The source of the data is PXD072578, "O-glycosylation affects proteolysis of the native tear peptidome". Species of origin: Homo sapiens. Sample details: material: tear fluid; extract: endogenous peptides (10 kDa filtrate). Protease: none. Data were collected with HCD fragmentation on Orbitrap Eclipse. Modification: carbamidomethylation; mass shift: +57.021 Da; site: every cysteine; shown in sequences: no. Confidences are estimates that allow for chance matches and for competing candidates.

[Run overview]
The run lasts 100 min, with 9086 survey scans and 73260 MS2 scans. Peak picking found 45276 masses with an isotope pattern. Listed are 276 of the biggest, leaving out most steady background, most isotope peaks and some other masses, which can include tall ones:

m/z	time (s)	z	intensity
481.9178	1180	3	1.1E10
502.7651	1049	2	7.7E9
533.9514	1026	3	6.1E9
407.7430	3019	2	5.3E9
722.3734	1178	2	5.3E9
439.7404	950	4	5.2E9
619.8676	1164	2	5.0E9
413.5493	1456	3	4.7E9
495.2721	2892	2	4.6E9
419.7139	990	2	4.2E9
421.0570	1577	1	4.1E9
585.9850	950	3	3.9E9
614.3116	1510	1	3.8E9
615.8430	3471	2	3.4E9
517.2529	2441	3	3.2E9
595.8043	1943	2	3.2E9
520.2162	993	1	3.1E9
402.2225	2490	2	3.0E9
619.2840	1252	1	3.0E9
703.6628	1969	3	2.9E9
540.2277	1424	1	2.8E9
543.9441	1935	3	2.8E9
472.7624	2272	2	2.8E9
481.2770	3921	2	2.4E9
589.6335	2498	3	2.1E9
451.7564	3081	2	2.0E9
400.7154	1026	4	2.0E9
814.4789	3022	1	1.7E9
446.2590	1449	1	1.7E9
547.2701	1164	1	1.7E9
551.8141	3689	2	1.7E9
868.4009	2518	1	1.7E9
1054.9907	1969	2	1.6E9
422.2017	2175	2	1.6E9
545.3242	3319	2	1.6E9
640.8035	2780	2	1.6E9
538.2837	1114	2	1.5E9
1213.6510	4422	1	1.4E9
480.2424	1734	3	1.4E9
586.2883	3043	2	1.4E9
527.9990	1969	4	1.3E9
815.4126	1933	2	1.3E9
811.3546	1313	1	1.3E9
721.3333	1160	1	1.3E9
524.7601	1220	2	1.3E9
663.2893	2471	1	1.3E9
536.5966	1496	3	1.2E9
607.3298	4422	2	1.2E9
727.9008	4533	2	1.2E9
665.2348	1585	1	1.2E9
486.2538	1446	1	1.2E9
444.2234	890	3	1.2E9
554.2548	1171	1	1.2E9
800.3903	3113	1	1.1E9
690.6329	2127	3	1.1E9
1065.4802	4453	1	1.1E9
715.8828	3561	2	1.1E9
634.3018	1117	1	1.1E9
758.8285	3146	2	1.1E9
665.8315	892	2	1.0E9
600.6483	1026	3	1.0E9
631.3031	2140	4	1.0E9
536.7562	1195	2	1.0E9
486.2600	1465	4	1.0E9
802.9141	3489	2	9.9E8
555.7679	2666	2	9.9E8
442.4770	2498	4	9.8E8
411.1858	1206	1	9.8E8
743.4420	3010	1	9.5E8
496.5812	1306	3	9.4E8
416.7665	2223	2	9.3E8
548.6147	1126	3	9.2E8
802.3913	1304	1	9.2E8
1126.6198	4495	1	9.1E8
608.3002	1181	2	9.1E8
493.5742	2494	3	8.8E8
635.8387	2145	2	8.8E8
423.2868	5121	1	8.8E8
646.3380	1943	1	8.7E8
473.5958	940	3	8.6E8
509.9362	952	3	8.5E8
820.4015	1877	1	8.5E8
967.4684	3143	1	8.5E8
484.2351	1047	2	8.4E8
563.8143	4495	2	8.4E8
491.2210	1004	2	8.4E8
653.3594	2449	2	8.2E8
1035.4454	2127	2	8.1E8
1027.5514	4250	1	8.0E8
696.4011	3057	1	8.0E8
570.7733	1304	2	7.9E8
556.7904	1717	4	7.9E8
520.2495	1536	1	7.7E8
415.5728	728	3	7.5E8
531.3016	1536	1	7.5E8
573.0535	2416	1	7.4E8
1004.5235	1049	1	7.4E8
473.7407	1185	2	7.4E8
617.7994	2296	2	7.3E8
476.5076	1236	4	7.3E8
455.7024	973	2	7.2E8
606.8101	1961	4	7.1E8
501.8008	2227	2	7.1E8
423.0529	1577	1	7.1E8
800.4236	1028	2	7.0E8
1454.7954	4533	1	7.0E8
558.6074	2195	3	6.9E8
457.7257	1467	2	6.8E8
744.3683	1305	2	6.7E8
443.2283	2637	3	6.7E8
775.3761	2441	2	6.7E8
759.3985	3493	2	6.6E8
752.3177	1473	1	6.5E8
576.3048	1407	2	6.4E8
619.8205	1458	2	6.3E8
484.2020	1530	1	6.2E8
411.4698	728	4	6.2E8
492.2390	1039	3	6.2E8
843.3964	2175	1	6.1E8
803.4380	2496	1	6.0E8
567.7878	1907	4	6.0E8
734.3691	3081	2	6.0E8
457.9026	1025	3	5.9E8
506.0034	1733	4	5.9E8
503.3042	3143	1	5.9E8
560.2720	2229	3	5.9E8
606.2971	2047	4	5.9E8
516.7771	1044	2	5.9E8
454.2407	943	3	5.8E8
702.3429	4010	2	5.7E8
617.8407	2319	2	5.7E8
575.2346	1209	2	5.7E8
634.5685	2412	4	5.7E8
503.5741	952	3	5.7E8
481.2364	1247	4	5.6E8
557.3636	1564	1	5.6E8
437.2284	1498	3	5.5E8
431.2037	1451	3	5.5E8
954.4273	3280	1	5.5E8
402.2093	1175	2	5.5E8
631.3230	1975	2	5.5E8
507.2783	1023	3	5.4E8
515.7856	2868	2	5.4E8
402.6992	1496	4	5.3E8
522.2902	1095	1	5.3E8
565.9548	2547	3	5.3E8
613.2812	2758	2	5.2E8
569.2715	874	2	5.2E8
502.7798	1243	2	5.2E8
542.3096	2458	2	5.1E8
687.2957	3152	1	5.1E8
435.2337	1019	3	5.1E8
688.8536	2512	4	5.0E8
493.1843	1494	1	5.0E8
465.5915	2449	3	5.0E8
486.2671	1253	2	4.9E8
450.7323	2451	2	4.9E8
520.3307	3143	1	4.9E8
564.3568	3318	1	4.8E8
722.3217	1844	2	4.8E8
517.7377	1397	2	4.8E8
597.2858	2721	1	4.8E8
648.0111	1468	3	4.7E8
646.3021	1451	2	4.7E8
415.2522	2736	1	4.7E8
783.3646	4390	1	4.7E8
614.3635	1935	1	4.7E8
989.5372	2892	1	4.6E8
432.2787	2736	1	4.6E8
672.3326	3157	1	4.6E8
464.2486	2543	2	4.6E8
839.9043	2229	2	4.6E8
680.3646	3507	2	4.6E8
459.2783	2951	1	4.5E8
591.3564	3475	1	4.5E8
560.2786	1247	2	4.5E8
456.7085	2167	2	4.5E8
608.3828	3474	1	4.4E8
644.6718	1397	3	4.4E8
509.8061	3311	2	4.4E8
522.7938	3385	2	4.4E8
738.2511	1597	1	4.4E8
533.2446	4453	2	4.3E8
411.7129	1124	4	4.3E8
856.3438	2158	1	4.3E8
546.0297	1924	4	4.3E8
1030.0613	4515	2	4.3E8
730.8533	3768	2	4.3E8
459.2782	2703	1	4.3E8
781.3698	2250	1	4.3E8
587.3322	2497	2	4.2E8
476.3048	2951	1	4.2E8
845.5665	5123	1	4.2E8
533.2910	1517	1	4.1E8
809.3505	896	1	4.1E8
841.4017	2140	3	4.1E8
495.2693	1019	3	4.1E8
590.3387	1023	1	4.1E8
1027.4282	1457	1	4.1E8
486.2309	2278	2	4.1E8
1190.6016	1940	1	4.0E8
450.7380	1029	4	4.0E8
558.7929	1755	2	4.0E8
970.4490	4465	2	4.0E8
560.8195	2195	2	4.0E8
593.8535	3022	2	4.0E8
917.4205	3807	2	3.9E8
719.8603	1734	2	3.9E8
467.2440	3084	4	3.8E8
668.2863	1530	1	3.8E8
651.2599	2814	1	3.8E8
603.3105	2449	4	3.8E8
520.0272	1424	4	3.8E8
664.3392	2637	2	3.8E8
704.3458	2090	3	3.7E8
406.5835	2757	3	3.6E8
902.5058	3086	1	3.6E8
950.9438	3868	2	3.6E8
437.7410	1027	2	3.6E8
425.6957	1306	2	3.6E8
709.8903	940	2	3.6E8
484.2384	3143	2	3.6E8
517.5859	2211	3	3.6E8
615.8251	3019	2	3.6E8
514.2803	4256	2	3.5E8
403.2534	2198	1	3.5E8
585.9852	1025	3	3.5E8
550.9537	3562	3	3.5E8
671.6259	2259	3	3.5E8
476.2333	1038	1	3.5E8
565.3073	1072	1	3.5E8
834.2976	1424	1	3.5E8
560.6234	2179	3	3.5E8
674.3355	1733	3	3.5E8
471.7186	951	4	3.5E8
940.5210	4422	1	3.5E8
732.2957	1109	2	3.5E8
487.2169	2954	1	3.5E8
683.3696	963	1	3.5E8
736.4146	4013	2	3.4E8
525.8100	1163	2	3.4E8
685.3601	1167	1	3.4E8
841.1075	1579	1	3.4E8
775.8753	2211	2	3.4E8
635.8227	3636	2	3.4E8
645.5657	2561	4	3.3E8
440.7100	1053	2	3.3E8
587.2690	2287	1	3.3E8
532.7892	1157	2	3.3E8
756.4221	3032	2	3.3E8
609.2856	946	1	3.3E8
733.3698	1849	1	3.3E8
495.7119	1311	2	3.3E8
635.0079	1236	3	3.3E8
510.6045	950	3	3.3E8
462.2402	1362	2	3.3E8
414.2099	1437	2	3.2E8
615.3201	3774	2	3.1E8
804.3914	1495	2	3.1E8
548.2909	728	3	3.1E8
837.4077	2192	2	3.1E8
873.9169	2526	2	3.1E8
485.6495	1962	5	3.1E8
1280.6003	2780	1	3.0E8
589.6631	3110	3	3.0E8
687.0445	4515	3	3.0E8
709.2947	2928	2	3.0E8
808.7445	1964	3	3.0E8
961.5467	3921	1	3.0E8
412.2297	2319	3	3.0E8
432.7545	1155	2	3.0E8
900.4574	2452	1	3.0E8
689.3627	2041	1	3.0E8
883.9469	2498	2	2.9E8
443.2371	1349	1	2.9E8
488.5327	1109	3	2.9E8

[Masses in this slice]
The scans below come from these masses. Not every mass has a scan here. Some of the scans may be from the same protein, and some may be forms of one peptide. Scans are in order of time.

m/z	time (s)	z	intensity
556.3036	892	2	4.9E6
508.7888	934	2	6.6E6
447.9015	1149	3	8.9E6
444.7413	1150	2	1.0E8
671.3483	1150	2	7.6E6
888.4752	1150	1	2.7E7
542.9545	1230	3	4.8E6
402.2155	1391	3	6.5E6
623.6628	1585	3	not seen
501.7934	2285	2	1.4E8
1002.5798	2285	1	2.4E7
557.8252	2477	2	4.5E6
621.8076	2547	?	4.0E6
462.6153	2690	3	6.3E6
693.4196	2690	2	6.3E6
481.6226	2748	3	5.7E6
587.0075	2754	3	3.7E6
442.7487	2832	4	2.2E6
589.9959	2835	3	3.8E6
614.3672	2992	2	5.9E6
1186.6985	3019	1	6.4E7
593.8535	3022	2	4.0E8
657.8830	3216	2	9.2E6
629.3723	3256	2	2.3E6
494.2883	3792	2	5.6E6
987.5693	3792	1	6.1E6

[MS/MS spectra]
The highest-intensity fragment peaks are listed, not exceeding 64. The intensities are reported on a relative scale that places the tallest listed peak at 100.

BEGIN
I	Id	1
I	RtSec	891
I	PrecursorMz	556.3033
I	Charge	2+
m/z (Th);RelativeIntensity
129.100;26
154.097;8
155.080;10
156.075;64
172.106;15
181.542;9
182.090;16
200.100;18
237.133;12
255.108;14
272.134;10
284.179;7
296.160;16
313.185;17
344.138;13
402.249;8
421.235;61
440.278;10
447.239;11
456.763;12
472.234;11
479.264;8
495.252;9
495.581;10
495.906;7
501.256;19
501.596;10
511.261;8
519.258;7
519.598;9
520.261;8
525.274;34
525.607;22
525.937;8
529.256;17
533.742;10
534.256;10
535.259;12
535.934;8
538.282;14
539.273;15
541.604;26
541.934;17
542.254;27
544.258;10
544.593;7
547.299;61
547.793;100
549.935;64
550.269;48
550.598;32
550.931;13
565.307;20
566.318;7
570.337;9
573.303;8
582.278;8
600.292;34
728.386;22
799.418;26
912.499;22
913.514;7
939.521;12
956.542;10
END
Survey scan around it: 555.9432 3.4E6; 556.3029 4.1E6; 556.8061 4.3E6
Interpreted peaks:
156.075	y1 +H
344.138	y3 +GM
472.234	y4 +K
529.256	y5 +G
600.292	y6 +A
728.386	y7 +K
799.418	y8 +A
912.499	y9 +L
456.763	y9^2
200.100	b2 +QA
313.185	b3 +L
956.542	b10
182.090	b2-H2O
296.160	b3-NH3
566.318	b6-NH3
939.521	b10-NH3
172.106	a2
547.299	p-H2O^2
547.793	p-NH3^2
Candidates:
#1 QALAKAGKGMH [firm, 99%]

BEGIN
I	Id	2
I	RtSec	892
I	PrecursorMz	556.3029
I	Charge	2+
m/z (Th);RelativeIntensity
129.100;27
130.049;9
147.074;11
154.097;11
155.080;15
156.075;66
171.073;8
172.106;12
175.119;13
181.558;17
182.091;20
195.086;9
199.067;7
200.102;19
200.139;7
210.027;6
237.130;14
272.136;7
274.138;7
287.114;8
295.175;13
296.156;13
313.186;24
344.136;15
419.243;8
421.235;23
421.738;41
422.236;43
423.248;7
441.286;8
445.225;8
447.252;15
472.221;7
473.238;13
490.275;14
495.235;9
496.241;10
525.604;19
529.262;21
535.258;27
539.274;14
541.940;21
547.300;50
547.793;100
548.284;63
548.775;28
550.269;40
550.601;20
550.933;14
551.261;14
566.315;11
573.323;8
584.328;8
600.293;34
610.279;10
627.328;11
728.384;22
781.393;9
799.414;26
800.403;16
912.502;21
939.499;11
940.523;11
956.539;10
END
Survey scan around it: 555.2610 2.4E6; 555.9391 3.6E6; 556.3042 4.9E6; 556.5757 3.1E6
The same precursor as scan 1 and at about the same time. Shared peaks include that scan's b10, y1, y3, y5, y6, y7, y8 and y9.
Interpreted peaks:
156.075	y1 +H
287.114	y2 +M
344.136	y3 +G
529.262	y5 +GK
600.293	y6 +A
728.384	y7 +K
799.414	y8 +A
912.502	y9 +L
200.102	b2 +QA
313.186	b3 +L
956.539	b10
182.091	b2-H2O
295.175	b3-H2O
296.156	b3-NH3
939.499	b10-NH3
172.106	a2
547.300	p-H2O^2
547.793	p-NH3^2
200.139	internal-AK
Candidates:
#1 QALAKAGKGMH [firm, 99%]

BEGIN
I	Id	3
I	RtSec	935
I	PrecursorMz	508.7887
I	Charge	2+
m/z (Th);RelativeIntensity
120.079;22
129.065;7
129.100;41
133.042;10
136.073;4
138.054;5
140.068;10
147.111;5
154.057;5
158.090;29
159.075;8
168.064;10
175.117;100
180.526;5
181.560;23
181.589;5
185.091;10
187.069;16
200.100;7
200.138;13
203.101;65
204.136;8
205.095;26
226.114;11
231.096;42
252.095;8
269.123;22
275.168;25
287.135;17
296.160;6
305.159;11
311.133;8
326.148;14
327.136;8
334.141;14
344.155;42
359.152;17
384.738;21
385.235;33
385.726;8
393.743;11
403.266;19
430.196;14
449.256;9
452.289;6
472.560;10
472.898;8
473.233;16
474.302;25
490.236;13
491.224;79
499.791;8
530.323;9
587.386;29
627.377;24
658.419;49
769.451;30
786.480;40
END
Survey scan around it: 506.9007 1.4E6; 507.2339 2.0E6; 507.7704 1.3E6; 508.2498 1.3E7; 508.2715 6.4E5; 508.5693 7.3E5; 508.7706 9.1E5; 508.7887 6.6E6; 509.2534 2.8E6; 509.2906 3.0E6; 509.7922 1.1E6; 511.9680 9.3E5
Interpreted peaks:
147.111	y1 +K
204.136	y2 +G
275.168	y3 +A
403.266	y4 +K
474.302	y5 +A
587.386	y6 +L
658.419	y7 +A
786.480	y8 +Q
393.743	y8^2
231.096	b2 +TE
359.152	b3 +Q
430.196	b4 +A
129.100	y1-H2O
769.451	y8-NH3
385.235	y8-NH3^2
449.256	y9-H2O^2
203.101	a2
499.791	p-H2O^2
Candidates:
#1 TEQALAKAGK [firm, 99%]

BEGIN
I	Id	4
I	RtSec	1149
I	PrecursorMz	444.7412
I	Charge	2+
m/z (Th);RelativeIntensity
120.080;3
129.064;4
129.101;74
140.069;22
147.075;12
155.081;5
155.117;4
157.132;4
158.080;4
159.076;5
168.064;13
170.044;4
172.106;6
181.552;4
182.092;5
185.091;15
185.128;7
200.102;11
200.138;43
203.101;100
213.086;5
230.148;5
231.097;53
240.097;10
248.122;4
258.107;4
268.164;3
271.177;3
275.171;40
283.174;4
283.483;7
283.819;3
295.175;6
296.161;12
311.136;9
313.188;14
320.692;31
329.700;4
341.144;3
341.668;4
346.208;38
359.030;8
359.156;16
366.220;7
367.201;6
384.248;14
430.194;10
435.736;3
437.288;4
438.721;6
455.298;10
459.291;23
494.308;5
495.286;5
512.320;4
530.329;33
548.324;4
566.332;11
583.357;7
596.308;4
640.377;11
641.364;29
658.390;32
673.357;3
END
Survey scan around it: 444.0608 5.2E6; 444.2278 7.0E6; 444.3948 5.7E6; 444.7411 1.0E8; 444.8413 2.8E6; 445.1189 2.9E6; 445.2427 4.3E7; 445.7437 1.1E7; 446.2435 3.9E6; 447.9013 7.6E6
Relative to scan 3, the neutral mass is about 128.10 Da lighter. Recurring here: scan 3's b2, b3 and b4. Moved by the same mass: scan 3's y3 to 147.075 (y2 here), y4 to 275.171 (y3 here), y5 to 346.208 (y4 here), y6 to 459.291 (y5 here), y7 to 530.329 (y6 here).
Interpreted peaks:
147.075	y2 +AG
275.171	y3 +K
346.208	y4 +A
459.291	y5 +L
230.148	y5^2
530.329	y6 +A
658.390	y7 +Q
329.700	y7^2
231.097	b2 +TE
359.156	b3 +Q
430.194	b4 +A
129.064	y2-H2O
641.364	y7-NH3
213.086	b2-H2O
341.144	b3-H2O
596.308	b6-H2O
203.101	a2
435.736	p-H2O^2
157.132	internal-AL-CO
172.106	internal-QA-CO
185.128	internal-AL
200.102	internal-QA
200.138	internal-AK
240.097	internal-EQ-H2O
258.107	internal-EQ
271.177	internal-AKA
313.188	internal-QAL
Candidates:
#1 TEQALAKAG [firm, 99%]

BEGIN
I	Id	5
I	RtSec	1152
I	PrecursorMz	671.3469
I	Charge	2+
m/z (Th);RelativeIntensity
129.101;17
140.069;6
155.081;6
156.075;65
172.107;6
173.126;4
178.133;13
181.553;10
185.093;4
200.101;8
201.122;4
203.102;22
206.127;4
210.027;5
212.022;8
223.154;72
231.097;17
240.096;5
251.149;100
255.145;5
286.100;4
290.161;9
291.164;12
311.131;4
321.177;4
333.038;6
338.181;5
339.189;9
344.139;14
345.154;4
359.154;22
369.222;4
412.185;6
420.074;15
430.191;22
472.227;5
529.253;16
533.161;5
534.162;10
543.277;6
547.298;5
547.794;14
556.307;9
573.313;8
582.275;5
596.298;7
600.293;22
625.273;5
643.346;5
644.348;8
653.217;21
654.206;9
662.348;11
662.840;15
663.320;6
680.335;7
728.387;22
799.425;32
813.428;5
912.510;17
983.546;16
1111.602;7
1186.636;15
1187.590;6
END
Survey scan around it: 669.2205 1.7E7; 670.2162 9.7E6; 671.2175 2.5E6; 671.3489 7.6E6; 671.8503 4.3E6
Against scan 1, this peptide measures about 230.09 Da heavier. Recurring here: that scan's y1, y3, y4, y5, y6, y7, y8 and y9. Shifted by that mass: that scan's b2 to 430.191 (b4 here), b3 to 543.277 (b5 here), b10 to 1186.636 (b12 here).
Interpreted peaks:
156.075	y1 +H
344.139	y3 +GM
472.227	y4 +K
529.253	y5 +G
600.293	y6 +A
728.387	y7 +K
799.425	y8 +A
912.510	y9 +L
983.546	y10 +A
1111.602	y11 +Q
556.307	y11^2
231.097	b2 +TE
359.154	b3 +Q
430.191	b4 +A
543.277	b5 +L
1186.636	b12
547.794	y11-NH3^2
412.185	b4-H2O
596.298	b6-H2O
203.102	a2
662.348	p-H2O^2
662.840	p-NH3^2
Candidates:
#1 TEQALAKAGKGMH [firm, 99%]

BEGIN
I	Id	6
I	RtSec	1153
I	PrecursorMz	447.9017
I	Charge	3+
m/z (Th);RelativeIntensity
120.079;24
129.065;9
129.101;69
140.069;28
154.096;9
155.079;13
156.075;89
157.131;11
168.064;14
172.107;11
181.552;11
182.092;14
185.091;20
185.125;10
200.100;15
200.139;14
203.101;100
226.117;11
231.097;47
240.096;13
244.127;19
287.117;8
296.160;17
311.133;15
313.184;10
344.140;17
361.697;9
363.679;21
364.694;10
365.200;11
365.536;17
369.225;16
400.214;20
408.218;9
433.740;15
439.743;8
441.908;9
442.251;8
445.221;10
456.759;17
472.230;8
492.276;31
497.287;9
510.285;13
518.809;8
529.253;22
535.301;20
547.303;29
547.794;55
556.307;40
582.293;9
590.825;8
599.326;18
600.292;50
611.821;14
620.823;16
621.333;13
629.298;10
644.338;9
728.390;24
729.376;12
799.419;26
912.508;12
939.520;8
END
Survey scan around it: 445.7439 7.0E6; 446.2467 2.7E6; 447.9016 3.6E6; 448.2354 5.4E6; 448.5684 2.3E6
Same neutral mass as scan 5, in a different charge state and at about the same time. The peaks in common include scan 5's y3, y4, y5, y6, y7, y8, y9 and y11^2.
Interpreted peaks:
156.075	y1 +H
287.117	y2 +M
344.140	y3 +G
472.230	y4 +K
529.253	y5 +G
600.292	y6 +A
728.390	y7 +K
364.694	y7^2
799.419	y8 +A
400.214	y8^2
912.508	y9 +L
456.759	y9^2
492.276	y10^2 +A
556.307	y11^2 +Q
620.823	y12^2 +E
231.097	b2 +TE
547.794	y11-NH3^2
611.821	y12-H2O^2
203.101	a2
441.908	p-H2O^3
129.065	internal-AG
200.139	internal-AK
313.184	internal-QAL
Candidates:
#1 TEQALAKAGKGMH [firm, 99%]

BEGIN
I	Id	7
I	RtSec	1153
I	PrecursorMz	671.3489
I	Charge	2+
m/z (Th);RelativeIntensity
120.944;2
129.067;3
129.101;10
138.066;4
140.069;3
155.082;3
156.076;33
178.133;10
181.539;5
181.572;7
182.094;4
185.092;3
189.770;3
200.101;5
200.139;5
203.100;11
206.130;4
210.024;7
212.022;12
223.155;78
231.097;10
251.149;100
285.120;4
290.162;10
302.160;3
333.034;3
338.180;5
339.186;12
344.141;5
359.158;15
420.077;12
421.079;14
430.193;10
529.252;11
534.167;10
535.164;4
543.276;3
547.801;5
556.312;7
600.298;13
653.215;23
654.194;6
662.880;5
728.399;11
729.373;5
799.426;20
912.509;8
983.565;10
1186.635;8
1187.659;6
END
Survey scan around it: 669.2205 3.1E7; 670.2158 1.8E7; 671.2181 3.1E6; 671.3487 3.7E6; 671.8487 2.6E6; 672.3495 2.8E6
The same neutral mass as scan 6, in a different charge state and at about the same time. Shared peaks include scan 6's y1, y3, y5, y6, y7, y8, y9 and y11^2.
Interpreted peaks:
156.076	y1 +H
344.141	y3 +GM
529.252	y5 +GK
600.298	y6 +A
728.399	y7 +K
799.426	y8 +A
912.509	y9 +L
983.565	y10 +A
556.312	y11^2 +Q
231.097	b2 +TE
359.158	b3 +Q
430.193	b4 +A
543.276	b5 +L
1186.635	b12
138.066	y1-H2O
547.801	y11-NH3^2
203.100	a2
Candidates:
#1 TEQALAKAGKGMH [firm, 99%]

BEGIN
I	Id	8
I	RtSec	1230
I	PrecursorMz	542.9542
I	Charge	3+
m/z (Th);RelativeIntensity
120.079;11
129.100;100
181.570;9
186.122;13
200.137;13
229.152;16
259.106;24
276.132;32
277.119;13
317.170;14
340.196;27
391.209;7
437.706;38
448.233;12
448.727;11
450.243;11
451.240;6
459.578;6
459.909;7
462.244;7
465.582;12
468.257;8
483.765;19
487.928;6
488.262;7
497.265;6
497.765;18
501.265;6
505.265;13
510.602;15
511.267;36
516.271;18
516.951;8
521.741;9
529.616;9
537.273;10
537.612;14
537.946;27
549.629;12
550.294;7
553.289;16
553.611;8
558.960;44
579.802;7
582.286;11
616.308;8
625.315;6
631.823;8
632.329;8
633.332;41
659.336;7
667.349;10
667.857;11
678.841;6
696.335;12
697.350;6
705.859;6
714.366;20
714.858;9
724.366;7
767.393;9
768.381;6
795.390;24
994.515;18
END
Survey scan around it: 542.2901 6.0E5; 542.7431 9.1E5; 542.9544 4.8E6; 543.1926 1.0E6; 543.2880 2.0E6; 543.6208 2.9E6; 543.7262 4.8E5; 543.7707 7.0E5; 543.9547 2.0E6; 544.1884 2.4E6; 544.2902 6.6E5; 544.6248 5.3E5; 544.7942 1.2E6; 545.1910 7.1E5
Interpreted peaks:
633.332	y6
317.170	y6^2
678.841	y14^2
714.366	y15^2 +A
200.137	b2 +AK
391.209	b8^2
448.233	b10^2 +GG
994.515	b11 +V
497.765	b11^2
667.349	b15^2
276.132	y2-H2O
277.119	y2-NH3
462.244	y4-NH3
616.308	y6-NH3
705.859	y15-NH3^2
537.273	p-NH3^3
340.196	internal-PGGK
468.257	internal-PGGKQ
120.079	imm F
537.612	p-NH3^3+i
537.946	p-NH3^3+2i
667.857	b15^2+i
Candidates:
#1 AKAGKGMHGGVPGGKQF [good, 90%]

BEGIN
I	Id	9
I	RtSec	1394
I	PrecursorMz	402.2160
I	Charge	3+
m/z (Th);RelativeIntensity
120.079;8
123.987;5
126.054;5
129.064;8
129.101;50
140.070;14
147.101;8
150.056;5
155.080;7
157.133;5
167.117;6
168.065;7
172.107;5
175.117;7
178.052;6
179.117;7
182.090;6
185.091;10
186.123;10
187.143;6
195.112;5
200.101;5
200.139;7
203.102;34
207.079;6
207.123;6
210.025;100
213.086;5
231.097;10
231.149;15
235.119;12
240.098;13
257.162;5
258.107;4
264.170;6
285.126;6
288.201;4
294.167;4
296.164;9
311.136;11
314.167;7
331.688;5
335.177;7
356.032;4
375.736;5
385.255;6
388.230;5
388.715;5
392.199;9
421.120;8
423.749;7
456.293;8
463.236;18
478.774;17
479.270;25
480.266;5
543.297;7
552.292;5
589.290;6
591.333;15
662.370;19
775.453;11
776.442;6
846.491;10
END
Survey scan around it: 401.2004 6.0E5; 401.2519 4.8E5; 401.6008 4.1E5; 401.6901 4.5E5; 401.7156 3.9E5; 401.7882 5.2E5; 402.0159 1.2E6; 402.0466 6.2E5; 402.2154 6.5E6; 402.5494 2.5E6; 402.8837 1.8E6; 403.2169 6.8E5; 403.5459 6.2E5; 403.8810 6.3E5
Against scan 5, this peptide measures about 137.05 Da lighter. Recurring here: that scan's b2. Moved by the same mass: that scan's y3 to 207.079 (y2 here), y4 to 335.177 (y3 here), y5 to 392.199 (y4 here), y6 to 463.236 (y5 here), y7 to 591.333 (y6 here).
Interpreted peaks:
150.056	y1 +M
207.079	y2 +G
335.177	y3 +K
392.199	y4 +G
463.236	y5 +A
591.333	y6 +K
296.164	y6^2
662.370	y7 +A
331.688	y7^2
775.453	y8 +L
388.230	y8^2
846.491	y9 +A
423.749	y9^2
552.292	y11^2 +EQ
231.097	b2 +TE
479.270	y10-NH3^2
543.297	y11-H2O^2
213.086	b2-H2O
203.102	a2
257.162	internal-KAG
385.255	internal-KAGK
Candidates:
#1 TEQALAKAGKGM [firm, 99%]

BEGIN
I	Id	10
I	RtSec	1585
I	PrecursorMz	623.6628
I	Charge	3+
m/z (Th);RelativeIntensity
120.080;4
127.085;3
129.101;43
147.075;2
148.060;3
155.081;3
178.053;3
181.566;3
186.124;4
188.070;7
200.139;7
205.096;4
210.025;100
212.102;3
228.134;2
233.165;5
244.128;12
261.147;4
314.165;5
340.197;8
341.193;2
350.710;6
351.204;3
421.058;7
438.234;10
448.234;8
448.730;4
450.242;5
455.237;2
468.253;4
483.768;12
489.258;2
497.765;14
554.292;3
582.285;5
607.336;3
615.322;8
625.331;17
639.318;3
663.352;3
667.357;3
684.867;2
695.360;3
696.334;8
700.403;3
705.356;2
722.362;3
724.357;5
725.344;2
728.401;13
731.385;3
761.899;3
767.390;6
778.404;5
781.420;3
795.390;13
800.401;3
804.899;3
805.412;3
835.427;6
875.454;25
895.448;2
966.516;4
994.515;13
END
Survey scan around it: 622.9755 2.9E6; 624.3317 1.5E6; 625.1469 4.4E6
Compared with scan 8, this peptide measures about 242.13 Da heavier. The peaks in common include scan 8's b2, b10^2, b11, b11^2 and b15^2. Shifted by that mass, divided by the ion's charge: that scan's y6 to 875.454 (y8 here), y6^2 to 438.234 (y8^2 here), y15^2 to 835.427 (y17^2 here).
Interpreted peaks:
148.060	y1 +E
261.147	y2 +I
778.404	y7
875.454	y8 +P
438.234	y8^2
835.427	y17^2
200.139	b2 +AK
781.420	b8
895.448	b10 +GG
448.234	b10^2
994.515	b11 +V
497.765	b11^2
667.357	b15^2
731.385	b16^2 +Q
127.085	b3-H2O^2
314.165	b7-NH3^2
489.258	b11-NH3^2
212.102	internal-PGG
340.197	internal-PGGK
468.253	internal-PGGKQ
615.322	internal-PGGKQF
120.080	imm F
Candidates:
#1 AKAGKGMHGGVPGGKQFIE [firm, 99%]

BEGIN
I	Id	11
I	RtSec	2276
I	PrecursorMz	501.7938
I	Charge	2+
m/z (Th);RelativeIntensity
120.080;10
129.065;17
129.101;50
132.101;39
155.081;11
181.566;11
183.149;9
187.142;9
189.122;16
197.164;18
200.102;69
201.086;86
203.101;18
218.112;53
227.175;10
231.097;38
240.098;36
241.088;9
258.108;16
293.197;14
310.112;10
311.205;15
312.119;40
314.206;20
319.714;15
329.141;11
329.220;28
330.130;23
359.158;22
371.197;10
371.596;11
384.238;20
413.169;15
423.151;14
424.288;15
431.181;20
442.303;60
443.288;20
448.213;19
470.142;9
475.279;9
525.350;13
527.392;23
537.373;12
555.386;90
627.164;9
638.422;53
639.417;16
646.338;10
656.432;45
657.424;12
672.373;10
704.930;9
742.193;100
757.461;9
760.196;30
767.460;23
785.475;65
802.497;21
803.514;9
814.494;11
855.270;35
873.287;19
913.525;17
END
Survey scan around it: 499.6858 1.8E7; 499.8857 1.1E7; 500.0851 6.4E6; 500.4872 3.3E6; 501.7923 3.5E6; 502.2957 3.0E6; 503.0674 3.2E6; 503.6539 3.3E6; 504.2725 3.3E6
Interpreted peaks:
218.112	y2 +QA
329.220	b3 +KSI
442.303	b4 +L
555.386	b5 +L
656.432	b6 +T
785.475	b7 +E
913.525	b8 +Q
200.102	y2-H2O
201.086	y2-NH3
329.141	y3-H2O
330.130	y3-NH3
431.181	y4-NH3
311.205	b3-H2O
424.288	b4-H2O
537.373	b5-H2O
638.422	b6-H2O
639.417	b6-NH3
319.714	b6-H2O^2
767.460	b7-H2O
384.238	b7-H2O^2
527.392	a5
203.101	internal-TE-CO
227.175	internal-IL
231.097	internal-TE
240.098	internal-EQ-H2O
258.108	internal-EQ
314.206	internal-SIL
359.158	internal-TEQ
Candidates:
#1 KSILLTEQA [firm, 99%]

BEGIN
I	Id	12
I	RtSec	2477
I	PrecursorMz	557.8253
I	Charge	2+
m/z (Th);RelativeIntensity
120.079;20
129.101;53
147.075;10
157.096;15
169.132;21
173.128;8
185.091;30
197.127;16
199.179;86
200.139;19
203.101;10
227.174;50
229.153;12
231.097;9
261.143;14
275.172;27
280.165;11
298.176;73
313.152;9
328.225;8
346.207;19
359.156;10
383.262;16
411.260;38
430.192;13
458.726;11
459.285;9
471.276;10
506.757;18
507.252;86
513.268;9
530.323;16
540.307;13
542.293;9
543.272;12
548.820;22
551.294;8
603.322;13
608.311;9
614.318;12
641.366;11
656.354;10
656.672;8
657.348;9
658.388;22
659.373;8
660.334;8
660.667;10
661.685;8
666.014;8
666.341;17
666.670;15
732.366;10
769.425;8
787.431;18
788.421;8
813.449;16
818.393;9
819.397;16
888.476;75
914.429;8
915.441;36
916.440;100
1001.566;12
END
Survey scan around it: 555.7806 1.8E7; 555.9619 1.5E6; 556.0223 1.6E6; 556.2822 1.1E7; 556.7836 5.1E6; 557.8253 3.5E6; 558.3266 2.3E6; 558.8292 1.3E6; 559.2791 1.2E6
Against scan 4, the neutral mass is about 226.17 Da heavier. Recurring here: scan 4's y2, y3, y4, y5, y6 and y7. Shifted by that mass: that scan's b4 to 656.354 (b6 here).
Interpreted peaks:
147.075	y2 +AG
275.172	y3 +K
346.207	y4 +A
459.285	y5 +L
530.323	y6 +A
658.388	y7 +Q
787.431	y8 +E
888.476	y9 +T
1001.566	y10 +L
227.174	b2 +LL
328.225	b3 +T
656.354	b6 +EQA
641.366	y7-NH3
769.425	y8-H2O
199.179	a2
548.820	p-H2O^2
359.156	internal-TEQ
430.192	internal-TEQA
Candidates:
#1 LLTEQALAKAG [firm, 99%]

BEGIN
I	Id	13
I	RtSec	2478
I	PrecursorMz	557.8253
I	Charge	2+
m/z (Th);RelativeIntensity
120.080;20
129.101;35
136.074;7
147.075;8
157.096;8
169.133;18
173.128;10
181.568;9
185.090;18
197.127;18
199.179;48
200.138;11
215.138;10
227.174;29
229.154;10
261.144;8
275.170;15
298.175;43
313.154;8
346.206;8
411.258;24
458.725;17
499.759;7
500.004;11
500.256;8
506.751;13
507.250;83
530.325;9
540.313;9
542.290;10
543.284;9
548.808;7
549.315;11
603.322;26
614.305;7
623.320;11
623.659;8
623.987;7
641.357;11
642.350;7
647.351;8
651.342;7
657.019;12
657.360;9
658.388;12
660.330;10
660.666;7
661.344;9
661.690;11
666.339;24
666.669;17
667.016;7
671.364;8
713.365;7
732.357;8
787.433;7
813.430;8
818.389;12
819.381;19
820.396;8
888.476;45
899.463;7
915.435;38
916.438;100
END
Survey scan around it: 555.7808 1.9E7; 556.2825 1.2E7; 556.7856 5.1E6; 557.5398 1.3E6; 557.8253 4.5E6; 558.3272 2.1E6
The same precursor as scan 12 and at about the same time. The peaks in common include scan 12's b2, y2, y3, y4, y6, y7, y8 and y9.
Interpreted peaks:
147.075	y2 +AG
275.170	y3 +K
346.206	y4 +A
530.325	y6 +AL
658.388	y7 +Q
787.433	y8 +E
888.476	y9 +T
227.174	b2 +LL
641.357	y7-NH3
199.179	a2
549.315	p-NH3^2
Candidates:
#1 LLTEQALAKAG [firm, 99%]

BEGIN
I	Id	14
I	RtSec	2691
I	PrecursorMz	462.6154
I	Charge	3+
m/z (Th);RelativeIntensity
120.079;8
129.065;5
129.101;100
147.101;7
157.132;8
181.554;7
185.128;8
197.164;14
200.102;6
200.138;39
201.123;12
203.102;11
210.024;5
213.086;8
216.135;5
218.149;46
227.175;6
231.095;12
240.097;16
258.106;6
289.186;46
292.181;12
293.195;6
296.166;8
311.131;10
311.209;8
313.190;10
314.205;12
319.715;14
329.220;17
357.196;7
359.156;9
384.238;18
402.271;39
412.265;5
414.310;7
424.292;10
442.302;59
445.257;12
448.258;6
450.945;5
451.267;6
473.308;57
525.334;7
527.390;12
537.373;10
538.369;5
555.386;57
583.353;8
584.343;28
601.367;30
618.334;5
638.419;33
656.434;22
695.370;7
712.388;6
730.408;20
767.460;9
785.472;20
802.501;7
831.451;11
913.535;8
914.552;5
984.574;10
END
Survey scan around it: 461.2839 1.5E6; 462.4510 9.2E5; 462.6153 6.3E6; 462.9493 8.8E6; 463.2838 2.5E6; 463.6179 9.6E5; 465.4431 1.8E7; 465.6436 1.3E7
Relative to scan 11, this peptide measures about 383.25 Da heavier. Recurring here: that scan's b3, b4, b5, b6, b7 and b8. Moved by the same mass: that scan's y2 to 601.367 (y6 here).
Interpreted peaks:
218.149	y2 +KA
289.186	y3 +A
402.271	y4 +L
473.308	y5 +A
601.367	y6 +Q
730.408	y7 +E
831.451	y8 +T
216.135	b2 +KS
329.220	b3 +I
442.302	b4 +L
555.386	b5 +L
656.434	b6 +T
785.472	b7 +E
913.535	b8 +Q
984.574	b9 +A
200.138	y2-H2O
201.123	y2-NH3
584.343	y6-NH3
357.196	y7-NH3^2
311.209	b3-H2O
424.292	b4-H2O
537.373	b5-H2O
638.419	b6-H2O
319.715	b6-H2O^2
767.460	b7-H2O
384.238	b7-H2O^2
414.310	a4
527.390	a5
157.132	internal-AL-CO
185.128	internal-AL
200.102	internal-QA
203.102	internal-TE-CO
213.086	internal-TE-H2O
227.175	internal-IL
231.095	internal-TE
240.097	internal-EQ-H2O
258.106	internal-EQ
314.205	internal-SIL
359.156	internal-TEQ
Candidates:
#1 KSILLTEQALAKA [firm, 99%]

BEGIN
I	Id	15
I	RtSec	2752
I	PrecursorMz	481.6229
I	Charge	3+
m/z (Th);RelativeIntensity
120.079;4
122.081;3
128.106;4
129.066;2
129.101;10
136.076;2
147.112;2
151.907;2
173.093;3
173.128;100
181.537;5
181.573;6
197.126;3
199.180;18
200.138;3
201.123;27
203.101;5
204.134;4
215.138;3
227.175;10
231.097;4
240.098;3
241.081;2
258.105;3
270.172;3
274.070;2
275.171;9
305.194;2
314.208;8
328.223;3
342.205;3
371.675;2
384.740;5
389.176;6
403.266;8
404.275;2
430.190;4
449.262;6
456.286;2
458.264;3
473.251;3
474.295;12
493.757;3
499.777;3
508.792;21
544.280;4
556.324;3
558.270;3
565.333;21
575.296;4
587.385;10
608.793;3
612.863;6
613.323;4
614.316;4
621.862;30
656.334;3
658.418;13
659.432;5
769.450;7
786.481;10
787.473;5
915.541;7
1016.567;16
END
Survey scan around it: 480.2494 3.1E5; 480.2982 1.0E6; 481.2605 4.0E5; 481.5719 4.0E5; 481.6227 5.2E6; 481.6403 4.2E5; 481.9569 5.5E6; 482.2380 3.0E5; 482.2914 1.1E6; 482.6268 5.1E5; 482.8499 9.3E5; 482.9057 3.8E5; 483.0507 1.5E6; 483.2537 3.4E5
Relative to scan 3, the neutral mass is about 426.28 Da heavier. The peaks in common include scan 3's y1, y2, y3, y4, y5, y6, y7 and y8.
Interpreted peaks:
147.112	y1 +K
204.134	y2 +G
275.171	y3 +A
403.266	y4 +K
474.295	y5 +A
587.385	y6 +L
658.418	y7 +A
786.481	y8 +Q
915.541	y9 +E
458.264	y9^2
1016.567	y10 +T
508.792	y10^2
565.333	y11^2 +L
201.123	b2 +SI
314.208	b3 +L
129.101	y1-H2O
769.450	y8-NH3
449.262	y9-H2O^2
499.777	y10-H2O^2
556.324	y11-H2O^2
612.863	y12-H2O^2
173.128	a2
129.066	internal-AG
197.126	internal-LT-H2O
199.180	internal-IL-CO
200.138	internal-AK
203.101	internal-TE-CO
215.138	internal-LT
227.175	internal-IL
231.097	internal-TE
328.223	internal-LLT
430.190	internal-TEQA
Candidates:
#1 SILLTEQALAKAGK [firm, 99%]

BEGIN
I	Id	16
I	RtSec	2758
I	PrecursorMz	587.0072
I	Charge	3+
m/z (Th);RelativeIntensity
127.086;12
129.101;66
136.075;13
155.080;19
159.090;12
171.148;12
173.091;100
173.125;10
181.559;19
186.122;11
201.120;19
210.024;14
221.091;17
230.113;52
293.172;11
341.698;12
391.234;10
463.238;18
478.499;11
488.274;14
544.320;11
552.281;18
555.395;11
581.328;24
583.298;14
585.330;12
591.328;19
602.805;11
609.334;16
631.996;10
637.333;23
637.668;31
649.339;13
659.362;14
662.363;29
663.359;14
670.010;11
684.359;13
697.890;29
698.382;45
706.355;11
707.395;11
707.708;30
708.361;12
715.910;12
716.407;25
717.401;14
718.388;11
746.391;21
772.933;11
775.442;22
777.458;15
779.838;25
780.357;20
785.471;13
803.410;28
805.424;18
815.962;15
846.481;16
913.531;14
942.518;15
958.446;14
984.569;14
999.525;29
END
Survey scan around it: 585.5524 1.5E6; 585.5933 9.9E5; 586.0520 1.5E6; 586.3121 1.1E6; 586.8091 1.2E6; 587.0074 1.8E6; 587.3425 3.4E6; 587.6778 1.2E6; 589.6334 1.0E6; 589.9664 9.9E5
Compared with scan 14, the neutral mass is about 373.18 Da heavier. Shared peaks include that scan's b5, b7, b8 and b9. Moved by the same mass: scan 14's y2 to 591.328 (y6 here), y3 to 662.363 (y7 here), y4 to 775.442 (y8 here), y5 to 846.481 (y9 here).
Interpreted peaks:
463.238	y5
591.328	y6 +K
662.363	y7 +A
775.442	y8 +L
846.481	y9 +A
659.362	y13^2
715.910	y14^2 +L
815.962	y16^2 +SI
555.395	b5
785.471	b7 +TE
913.531	b8 +Q
984.569	b9 +A
707.395	y14-NH3^2
581.328	p-NH3^3
Candidates:
#1 KSILLTEQALAKAGKGM [firm, 99%]

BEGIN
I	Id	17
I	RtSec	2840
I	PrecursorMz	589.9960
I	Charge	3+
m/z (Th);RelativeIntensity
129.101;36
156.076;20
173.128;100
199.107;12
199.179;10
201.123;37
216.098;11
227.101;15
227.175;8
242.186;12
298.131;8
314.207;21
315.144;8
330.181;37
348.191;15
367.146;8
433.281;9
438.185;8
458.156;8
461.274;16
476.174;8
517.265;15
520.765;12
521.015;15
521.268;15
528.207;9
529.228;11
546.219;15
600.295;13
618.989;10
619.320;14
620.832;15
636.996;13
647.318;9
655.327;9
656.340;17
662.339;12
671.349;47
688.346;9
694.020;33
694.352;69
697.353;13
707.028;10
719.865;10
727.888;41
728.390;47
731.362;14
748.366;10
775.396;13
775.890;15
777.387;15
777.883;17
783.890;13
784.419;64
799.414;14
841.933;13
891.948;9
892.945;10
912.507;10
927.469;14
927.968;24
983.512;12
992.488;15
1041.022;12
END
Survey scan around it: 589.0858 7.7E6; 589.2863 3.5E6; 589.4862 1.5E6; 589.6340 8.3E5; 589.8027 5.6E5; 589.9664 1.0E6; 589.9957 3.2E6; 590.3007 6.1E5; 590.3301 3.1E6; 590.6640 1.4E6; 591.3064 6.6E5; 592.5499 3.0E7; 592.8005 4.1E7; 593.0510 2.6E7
Relative to scan 15, this peptide measures about 325.12 Da heavier. The peaks in common include scan 15's b2 and b3. Shifted by that mass, divided by the ion's charge: that scan's y3 to 600.295 (y6 here), y4 to 728.390 (y7 here), y5 to 799.414 (y8 here), y6 to 912.507 (y9 here), y9^2 to 620.832 (y12^2 here).
Interpreted peaks:
156.076	y1 +H
600.295	y6
728.390	y7 +K
799.414	y8 +A
912.507	y9 +L
620.832	y12^2 +EQA
671.349	y13^2 +T
727.888	y14^2 +L
201.123	b2 +SI
314.207	b3 +L
662.339	y13-H2O^2
173.128	a2
Candidates:
#1 SILLTEQALAKAGKGMH [firm, 99%]

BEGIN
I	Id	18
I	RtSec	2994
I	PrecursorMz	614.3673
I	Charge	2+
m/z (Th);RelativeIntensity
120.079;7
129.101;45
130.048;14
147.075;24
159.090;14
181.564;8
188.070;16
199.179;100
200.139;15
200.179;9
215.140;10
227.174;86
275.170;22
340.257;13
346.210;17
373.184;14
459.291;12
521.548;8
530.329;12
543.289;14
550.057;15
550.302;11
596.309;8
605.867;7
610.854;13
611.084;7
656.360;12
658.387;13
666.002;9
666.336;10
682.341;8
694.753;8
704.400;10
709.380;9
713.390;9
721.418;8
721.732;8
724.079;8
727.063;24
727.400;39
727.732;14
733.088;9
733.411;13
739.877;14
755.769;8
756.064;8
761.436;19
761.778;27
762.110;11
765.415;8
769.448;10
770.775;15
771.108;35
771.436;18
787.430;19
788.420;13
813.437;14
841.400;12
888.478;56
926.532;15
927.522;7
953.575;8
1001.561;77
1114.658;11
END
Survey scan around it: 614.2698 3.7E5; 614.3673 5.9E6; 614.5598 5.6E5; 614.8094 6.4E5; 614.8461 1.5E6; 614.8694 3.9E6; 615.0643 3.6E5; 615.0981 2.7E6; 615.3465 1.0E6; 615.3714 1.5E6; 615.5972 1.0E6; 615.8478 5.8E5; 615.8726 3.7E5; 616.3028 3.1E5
Compared with scan 12, this peptide measures about 113.08 Da heavier. Shared peaks include scan 12's y3, y4, y5, y6, y7, y8, y9 and y10. Moved by the same mass: scan 12's b6 to 769.448 (b7 here).
Interpreted peaks:
147.075	y2 +AG
275.170	y3 +K
346.210	y4 +A
459.291	y5 +L
530.329	y6 +A
658.387	y7 +Q
787.430	y8 +E
888.478	y9 +T
1001.561	y10 +L
1114.658	y11 +L
227.174	b2 +IL
340.257	b3 +L
769.448	b7
953.575	b9 +LA
199.179	a2
605.867	p-NH3^2
200.139	internal-AK
215.140	internal-LT
Candidates:
#1 ILLTEQALAKAG [firm, 99%]

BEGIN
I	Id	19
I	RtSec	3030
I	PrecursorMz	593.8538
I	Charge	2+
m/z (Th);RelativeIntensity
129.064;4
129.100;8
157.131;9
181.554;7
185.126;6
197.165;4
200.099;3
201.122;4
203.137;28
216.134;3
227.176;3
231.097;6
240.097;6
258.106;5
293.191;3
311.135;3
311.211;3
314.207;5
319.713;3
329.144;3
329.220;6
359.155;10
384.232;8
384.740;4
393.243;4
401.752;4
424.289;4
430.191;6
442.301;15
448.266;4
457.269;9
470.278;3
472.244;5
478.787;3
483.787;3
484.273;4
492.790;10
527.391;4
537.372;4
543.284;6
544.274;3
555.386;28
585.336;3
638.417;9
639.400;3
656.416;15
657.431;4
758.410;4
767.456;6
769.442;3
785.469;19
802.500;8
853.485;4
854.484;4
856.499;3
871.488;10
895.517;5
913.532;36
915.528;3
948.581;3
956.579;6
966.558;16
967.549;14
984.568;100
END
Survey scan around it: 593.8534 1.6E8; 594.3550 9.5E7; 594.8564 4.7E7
Against scan 11, this peptide measures about 184.12 Da heavier. Recurring here: that scan's b3, b4, b5, b7 and b8.
Interpreted peaks:
203.137	y2 +LA
216.134	b2 +KS
329.220	b3 +I
442.301	b4 +L
555.386	b5 +L
785.469	b7 +TE
393.243	b7^2
913.532	b8 +Q
457.269	b8^2
984.568	b9 +A
492.790	b9^2
185.126	y2-H2O
311.211	b3-H2O
424.289	b4-H2O
537.372	b5-H2O
638.417	b6-H2O
639.400	b6-NH3
319.713	b6-H2O^2
767.456	b7-H2O
384.232	b7-H2O^2
895.517	b8-H2O
448.266	b8-H2O^2
966.558	b9-H2O
967.549	b9-NH3
483.787	b9-H2O^2
484.273	b9-NH3^2
527.391	a5
956.579	a9
585.336	p-NH3^2
201.122	internal-SI
227.176	internal-IL
231.097	internal-TE
240.097	internal-EQ-H2O
258.106	internal-EQ
311.135	internal-EQA-H2O
314.207	internal-SIL
329.144	internal-EQA
359.155	internal-TEQ
430.191	internal-TEQA
Candidates:
#1 KSILLTEQALA [firm, 99%]

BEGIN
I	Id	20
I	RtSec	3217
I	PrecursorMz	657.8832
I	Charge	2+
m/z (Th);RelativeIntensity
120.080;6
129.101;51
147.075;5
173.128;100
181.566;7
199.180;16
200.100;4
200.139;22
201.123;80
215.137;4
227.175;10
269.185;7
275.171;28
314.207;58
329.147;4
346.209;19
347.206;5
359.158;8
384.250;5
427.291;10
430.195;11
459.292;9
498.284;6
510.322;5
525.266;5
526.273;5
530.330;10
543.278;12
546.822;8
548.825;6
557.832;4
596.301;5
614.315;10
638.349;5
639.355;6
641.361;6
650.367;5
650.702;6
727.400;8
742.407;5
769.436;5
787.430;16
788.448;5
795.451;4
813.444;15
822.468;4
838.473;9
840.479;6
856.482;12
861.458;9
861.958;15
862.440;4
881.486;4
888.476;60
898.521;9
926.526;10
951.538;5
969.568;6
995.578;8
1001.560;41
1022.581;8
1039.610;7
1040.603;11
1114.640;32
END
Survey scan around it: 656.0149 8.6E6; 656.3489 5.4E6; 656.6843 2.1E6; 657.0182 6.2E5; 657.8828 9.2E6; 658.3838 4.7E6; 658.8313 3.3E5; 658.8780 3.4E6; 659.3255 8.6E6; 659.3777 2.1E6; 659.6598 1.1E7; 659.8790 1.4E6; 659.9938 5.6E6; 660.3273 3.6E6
Against scan 18, this peptide measures about 87.03 Da heavier. Recurring here: scan 18's y3, y4, y5, y6, y8, y9, y10 and y11. Moved by the same mass: that scan's b2 to 314.207 (b3 here), b3 to 427.291 (b4 here), b7 to 856.482 (b8 here), b9 to 1040.603 (b10 here).
Interpreted peaks:
147.075	y2 +AG
275.171	y3 +K
346.209	y4 +A
459.292	y5 +L
530.330	y6 +A
787.430	y8 +EQ
888.476	y9 +T
1001.560	y10 +L
1114.640	y11 +L
557.832	y11^2
201.123	b2 +SI
314.207	b3 +L
427.291	b4 +L
856.482	b8
969.568	b9 +L
1040.603	b10 +A
641.361	y7-NH3
548.825	y11-H2O^2
510.322	b5-H2O
838.473	b8-H2O
951.538	b9-H2O
1022.581	b10-H2O
173.128	a2
199.180	internal-IL-CO
200.139	internal-AK
215.137	internal-LT
227.175	internal-IL
329.147	internal-EQA
359.158	internal-TEQ
430.195	internal-TEQA
Candidates:
#1 SILLTEQALAKAG [firm, 99%]

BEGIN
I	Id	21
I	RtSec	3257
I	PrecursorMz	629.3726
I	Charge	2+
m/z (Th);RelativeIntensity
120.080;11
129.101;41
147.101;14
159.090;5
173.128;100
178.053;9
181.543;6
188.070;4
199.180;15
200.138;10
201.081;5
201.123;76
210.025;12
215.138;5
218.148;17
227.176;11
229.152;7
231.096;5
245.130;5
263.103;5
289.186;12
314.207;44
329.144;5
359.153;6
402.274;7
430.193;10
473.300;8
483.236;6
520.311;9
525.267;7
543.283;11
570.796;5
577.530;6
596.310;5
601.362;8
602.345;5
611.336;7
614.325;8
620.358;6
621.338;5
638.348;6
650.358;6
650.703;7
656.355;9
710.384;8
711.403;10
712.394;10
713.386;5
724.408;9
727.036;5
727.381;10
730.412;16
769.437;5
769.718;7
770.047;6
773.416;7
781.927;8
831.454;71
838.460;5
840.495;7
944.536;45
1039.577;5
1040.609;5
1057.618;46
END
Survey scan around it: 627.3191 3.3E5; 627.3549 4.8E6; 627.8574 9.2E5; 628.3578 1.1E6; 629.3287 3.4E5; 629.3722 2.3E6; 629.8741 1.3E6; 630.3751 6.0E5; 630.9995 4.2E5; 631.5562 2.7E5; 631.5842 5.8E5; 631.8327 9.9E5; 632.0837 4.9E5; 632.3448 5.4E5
Against scan 20, this peptide measures about 57.02 Da lighter. Recurring here: that scan's b2, b3 and b10. Shifted by that mass: scan 20's y3 to 218.148 (y2 here), y4 to 289.186 (y3 here), y5 to 402.274 (y4 here), y6 to 473.300 (y5 here), y8 to 730.412 (y7 here).
Interpreted peaks:
218.148	y2 +KA
289.186	y3 +A
402.274	y4 +L
473.300	y5 +A
601.362	y6 +Q
730.412	y7 +E
831.454	y8 +T
944.536	y9 +L
1057.618	y10 +L
201.123	b2 +SI
314.207	b3 +L
1040.609	b10
200.138	y2-H2O
712.394	y7-H2O
713.386	y7-NH3
520.311	y10-H2O^2
838.460	b8-H2O
173.128	a2
620.358	p-H2O^2
199.180	internal-IL-CO
215.138	internal-LT
227.176	internal-IL
231.096	internal-TE
329.144	internal-EQA
359.153	internal-TEQ
430.193	internal-TEQA
Candidates:
#1 SILLTEQALAKA [firm, 99%]

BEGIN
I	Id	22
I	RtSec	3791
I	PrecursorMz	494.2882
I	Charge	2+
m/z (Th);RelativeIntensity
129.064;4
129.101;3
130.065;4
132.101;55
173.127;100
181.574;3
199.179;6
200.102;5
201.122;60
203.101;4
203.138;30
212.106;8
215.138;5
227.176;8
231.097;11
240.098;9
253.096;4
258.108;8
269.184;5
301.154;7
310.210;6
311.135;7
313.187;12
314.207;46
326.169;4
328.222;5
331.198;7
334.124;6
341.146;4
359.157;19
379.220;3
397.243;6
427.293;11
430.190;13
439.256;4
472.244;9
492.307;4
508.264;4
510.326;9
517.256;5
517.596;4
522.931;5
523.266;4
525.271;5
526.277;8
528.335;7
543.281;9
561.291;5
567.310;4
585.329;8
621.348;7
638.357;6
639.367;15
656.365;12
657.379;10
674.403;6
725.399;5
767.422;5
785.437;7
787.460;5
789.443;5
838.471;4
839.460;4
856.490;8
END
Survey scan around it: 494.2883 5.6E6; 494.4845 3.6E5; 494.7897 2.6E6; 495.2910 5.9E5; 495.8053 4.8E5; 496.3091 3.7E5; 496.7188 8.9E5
Relative to scan 21, this peptide measures about 270.17 Da lighter. Shared peaks include that scan's b2 and b3. Shifted by that mass: scan 21's y4 to 132.101 (y1 here), y5 to 203.138 (y2 here), y6 to 331.198 (y3 here), y8 to 561.291 (y5 here), y10 to 787.460 (y7 here).
Interpreted peaks:
132.101	y1 +L
203.138	y2 +A
331.198	y3 +Q
561.291	y5 +TE
787.460	y7 +LL
201.122	b2 +SI
314.207	b3 +L
427.293	b4 +L
528.335	b5 +T
657.379	b6 +E
785.437	b7 +Q
856.490	b8 +A
313.187	y3-H2O
543.281	y5-H2O
656.365	y6-H2O
510.326	b5-H2O
639.367	b6-H2O
767.422	b7-H2O
838.471	b8-H2O
839.460	b8-NH3
173.127	a2
199.179	internal-IL-CO
200.102	internal-QA
203.101	internal-TE-CO
215.138	internal-LT
227.176	internal-IL
231.097	internal-TE
240.098	internal-EQ-H2O
258.108	internal-EQ
310.210	internal-LLT-H2O
328.222	internal-LLT
341.146	internal-TEQ-H2O
359.157	internal-TEQ
430.190	internal-TEQA
Candidates:
#1 SILLTEQAL [firm, 98%]

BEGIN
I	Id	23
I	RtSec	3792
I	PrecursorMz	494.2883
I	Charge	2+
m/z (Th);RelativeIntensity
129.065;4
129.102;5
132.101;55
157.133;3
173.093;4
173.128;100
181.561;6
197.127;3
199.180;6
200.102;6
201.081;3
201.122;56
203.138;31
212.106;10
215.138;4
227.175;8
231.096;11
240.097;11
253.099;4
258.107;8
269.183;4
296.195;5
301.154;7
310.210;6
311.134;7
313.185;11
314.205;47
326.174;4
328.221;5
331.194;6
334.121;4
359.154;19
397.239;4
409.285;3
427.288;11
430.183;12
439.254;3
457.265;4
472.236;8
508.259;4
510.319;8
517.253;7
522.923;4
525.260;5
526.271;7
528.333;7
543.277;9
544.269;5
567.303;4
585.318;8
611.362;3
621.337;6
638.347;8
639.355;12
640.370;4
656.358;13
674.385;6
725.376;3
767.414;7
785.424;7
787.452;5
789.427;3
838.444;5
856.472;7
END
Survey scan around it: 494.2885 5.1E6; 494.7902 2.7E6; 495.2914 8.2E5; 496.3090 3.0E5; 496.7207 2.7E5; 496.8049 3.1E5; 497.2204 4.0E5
Same precursor as scan 22 and at about the same time. Shared peaks include that scan's b4, b5, b7, b8, y1, y2, y3 and y7.
Interpreted peaks:
132.101	y1 +L
203.138	y2 +A
331.194	y3 +Q
787.452	y7
201.122	b2 +SI
314.205	b3 +L
427.288	b4 +L
528.333	b5 +T
785.424	b7 +EQ
856.472	b8 +A
313.185	y3-H2O
543.277	y5-H2O
656.358	y6-H2O
296.195	b3-H2O
409.285	b4-H2O
510.319	b5-H2O
767.414	b7-H2O
173.128	a2
197.127	internal-LT-H2O
199.180	internal-IL-CO
200.102	internal-QA
215.138	internal-LT
227.175	internal-IL
231.096	internal-TE
240.097	internal-EQ-H2O
258.107	internal-EQ
310.210	internal-LLT-H2O
328.221	internal-LLT
359.154	internal-TEQ
457.265	internal-LLTE
472.236	internal-LTEQ
Candidates:
#1 SILLTEQAL [good, 95%]

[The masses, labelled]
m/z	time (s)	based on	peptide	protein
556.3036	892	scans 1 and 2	QALAKAGKGMH	LACRT
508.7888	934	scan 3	TEQALAKAGK	LACRT
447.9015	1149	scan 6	TEQALAKAGKGMH	LACRT
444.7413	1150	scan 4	TEQALAKAG	LACRT
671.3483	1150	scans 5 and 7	TEQALAKAGKGMH	LACRT
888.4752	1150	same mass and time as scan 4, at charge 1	TEQALAKAG	LACRT
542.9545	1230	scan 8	AKAGKGMHGGVPGGKQF	LACRT
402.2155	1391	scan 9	TEQALAKAGKGM	LACRT
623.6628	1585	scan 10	AKAGKGMHGGVPGGKQFIE	LACRT
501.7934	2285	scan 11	KSILLTEQA	LACRT
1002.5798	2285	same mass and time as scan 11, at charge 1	KSILLTEQA	LACRT
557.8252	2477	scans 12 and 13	LLTEQALAKAG	LACRT
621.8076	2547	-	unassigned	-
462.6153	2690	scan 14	KSILLTEQALAKA	LACRT
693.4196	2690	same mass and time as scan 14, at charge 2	KSILLTEQALAKA	LACRT
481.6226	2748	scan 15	SILLTEQALAKAGK	LACRT
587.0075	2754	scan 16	KSILLTEQALAKAGKGM	LACRT
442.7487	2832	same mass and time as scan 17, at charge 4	SILLTEQALAKAGKGMH	LACRT
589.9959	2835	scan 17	SILLTEQALAKAGKGMH	LACRT
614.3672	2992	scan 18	ILLTEQALAKAG	LACRT
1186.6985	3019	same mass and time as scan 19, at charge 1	KSILLTEQALA	LACRT
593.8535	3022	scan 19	KSILLTEQALA	LACRT
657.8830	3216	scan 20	SILLTEQALAKAG	LACRT
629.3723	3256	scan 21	SILLTEQALAKA	LACRT
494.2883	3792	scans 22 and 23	SILLTEQAL	LACRT
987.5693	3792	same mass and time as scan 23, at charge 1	SILLTEQAL	LACRT

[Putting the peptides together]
- Scans 1, 2, 3, 4, 5, 6, 7, 8, 9, 10, 11, 12, 13, 14, 15, 16, 17, 18, 19, 20, 21, 22 and 23: 18 peptides of Extracellular glycoprotein lacritin (LACRT, Q9GZZ8). These scans cover residues 90-118 of its 138 residues.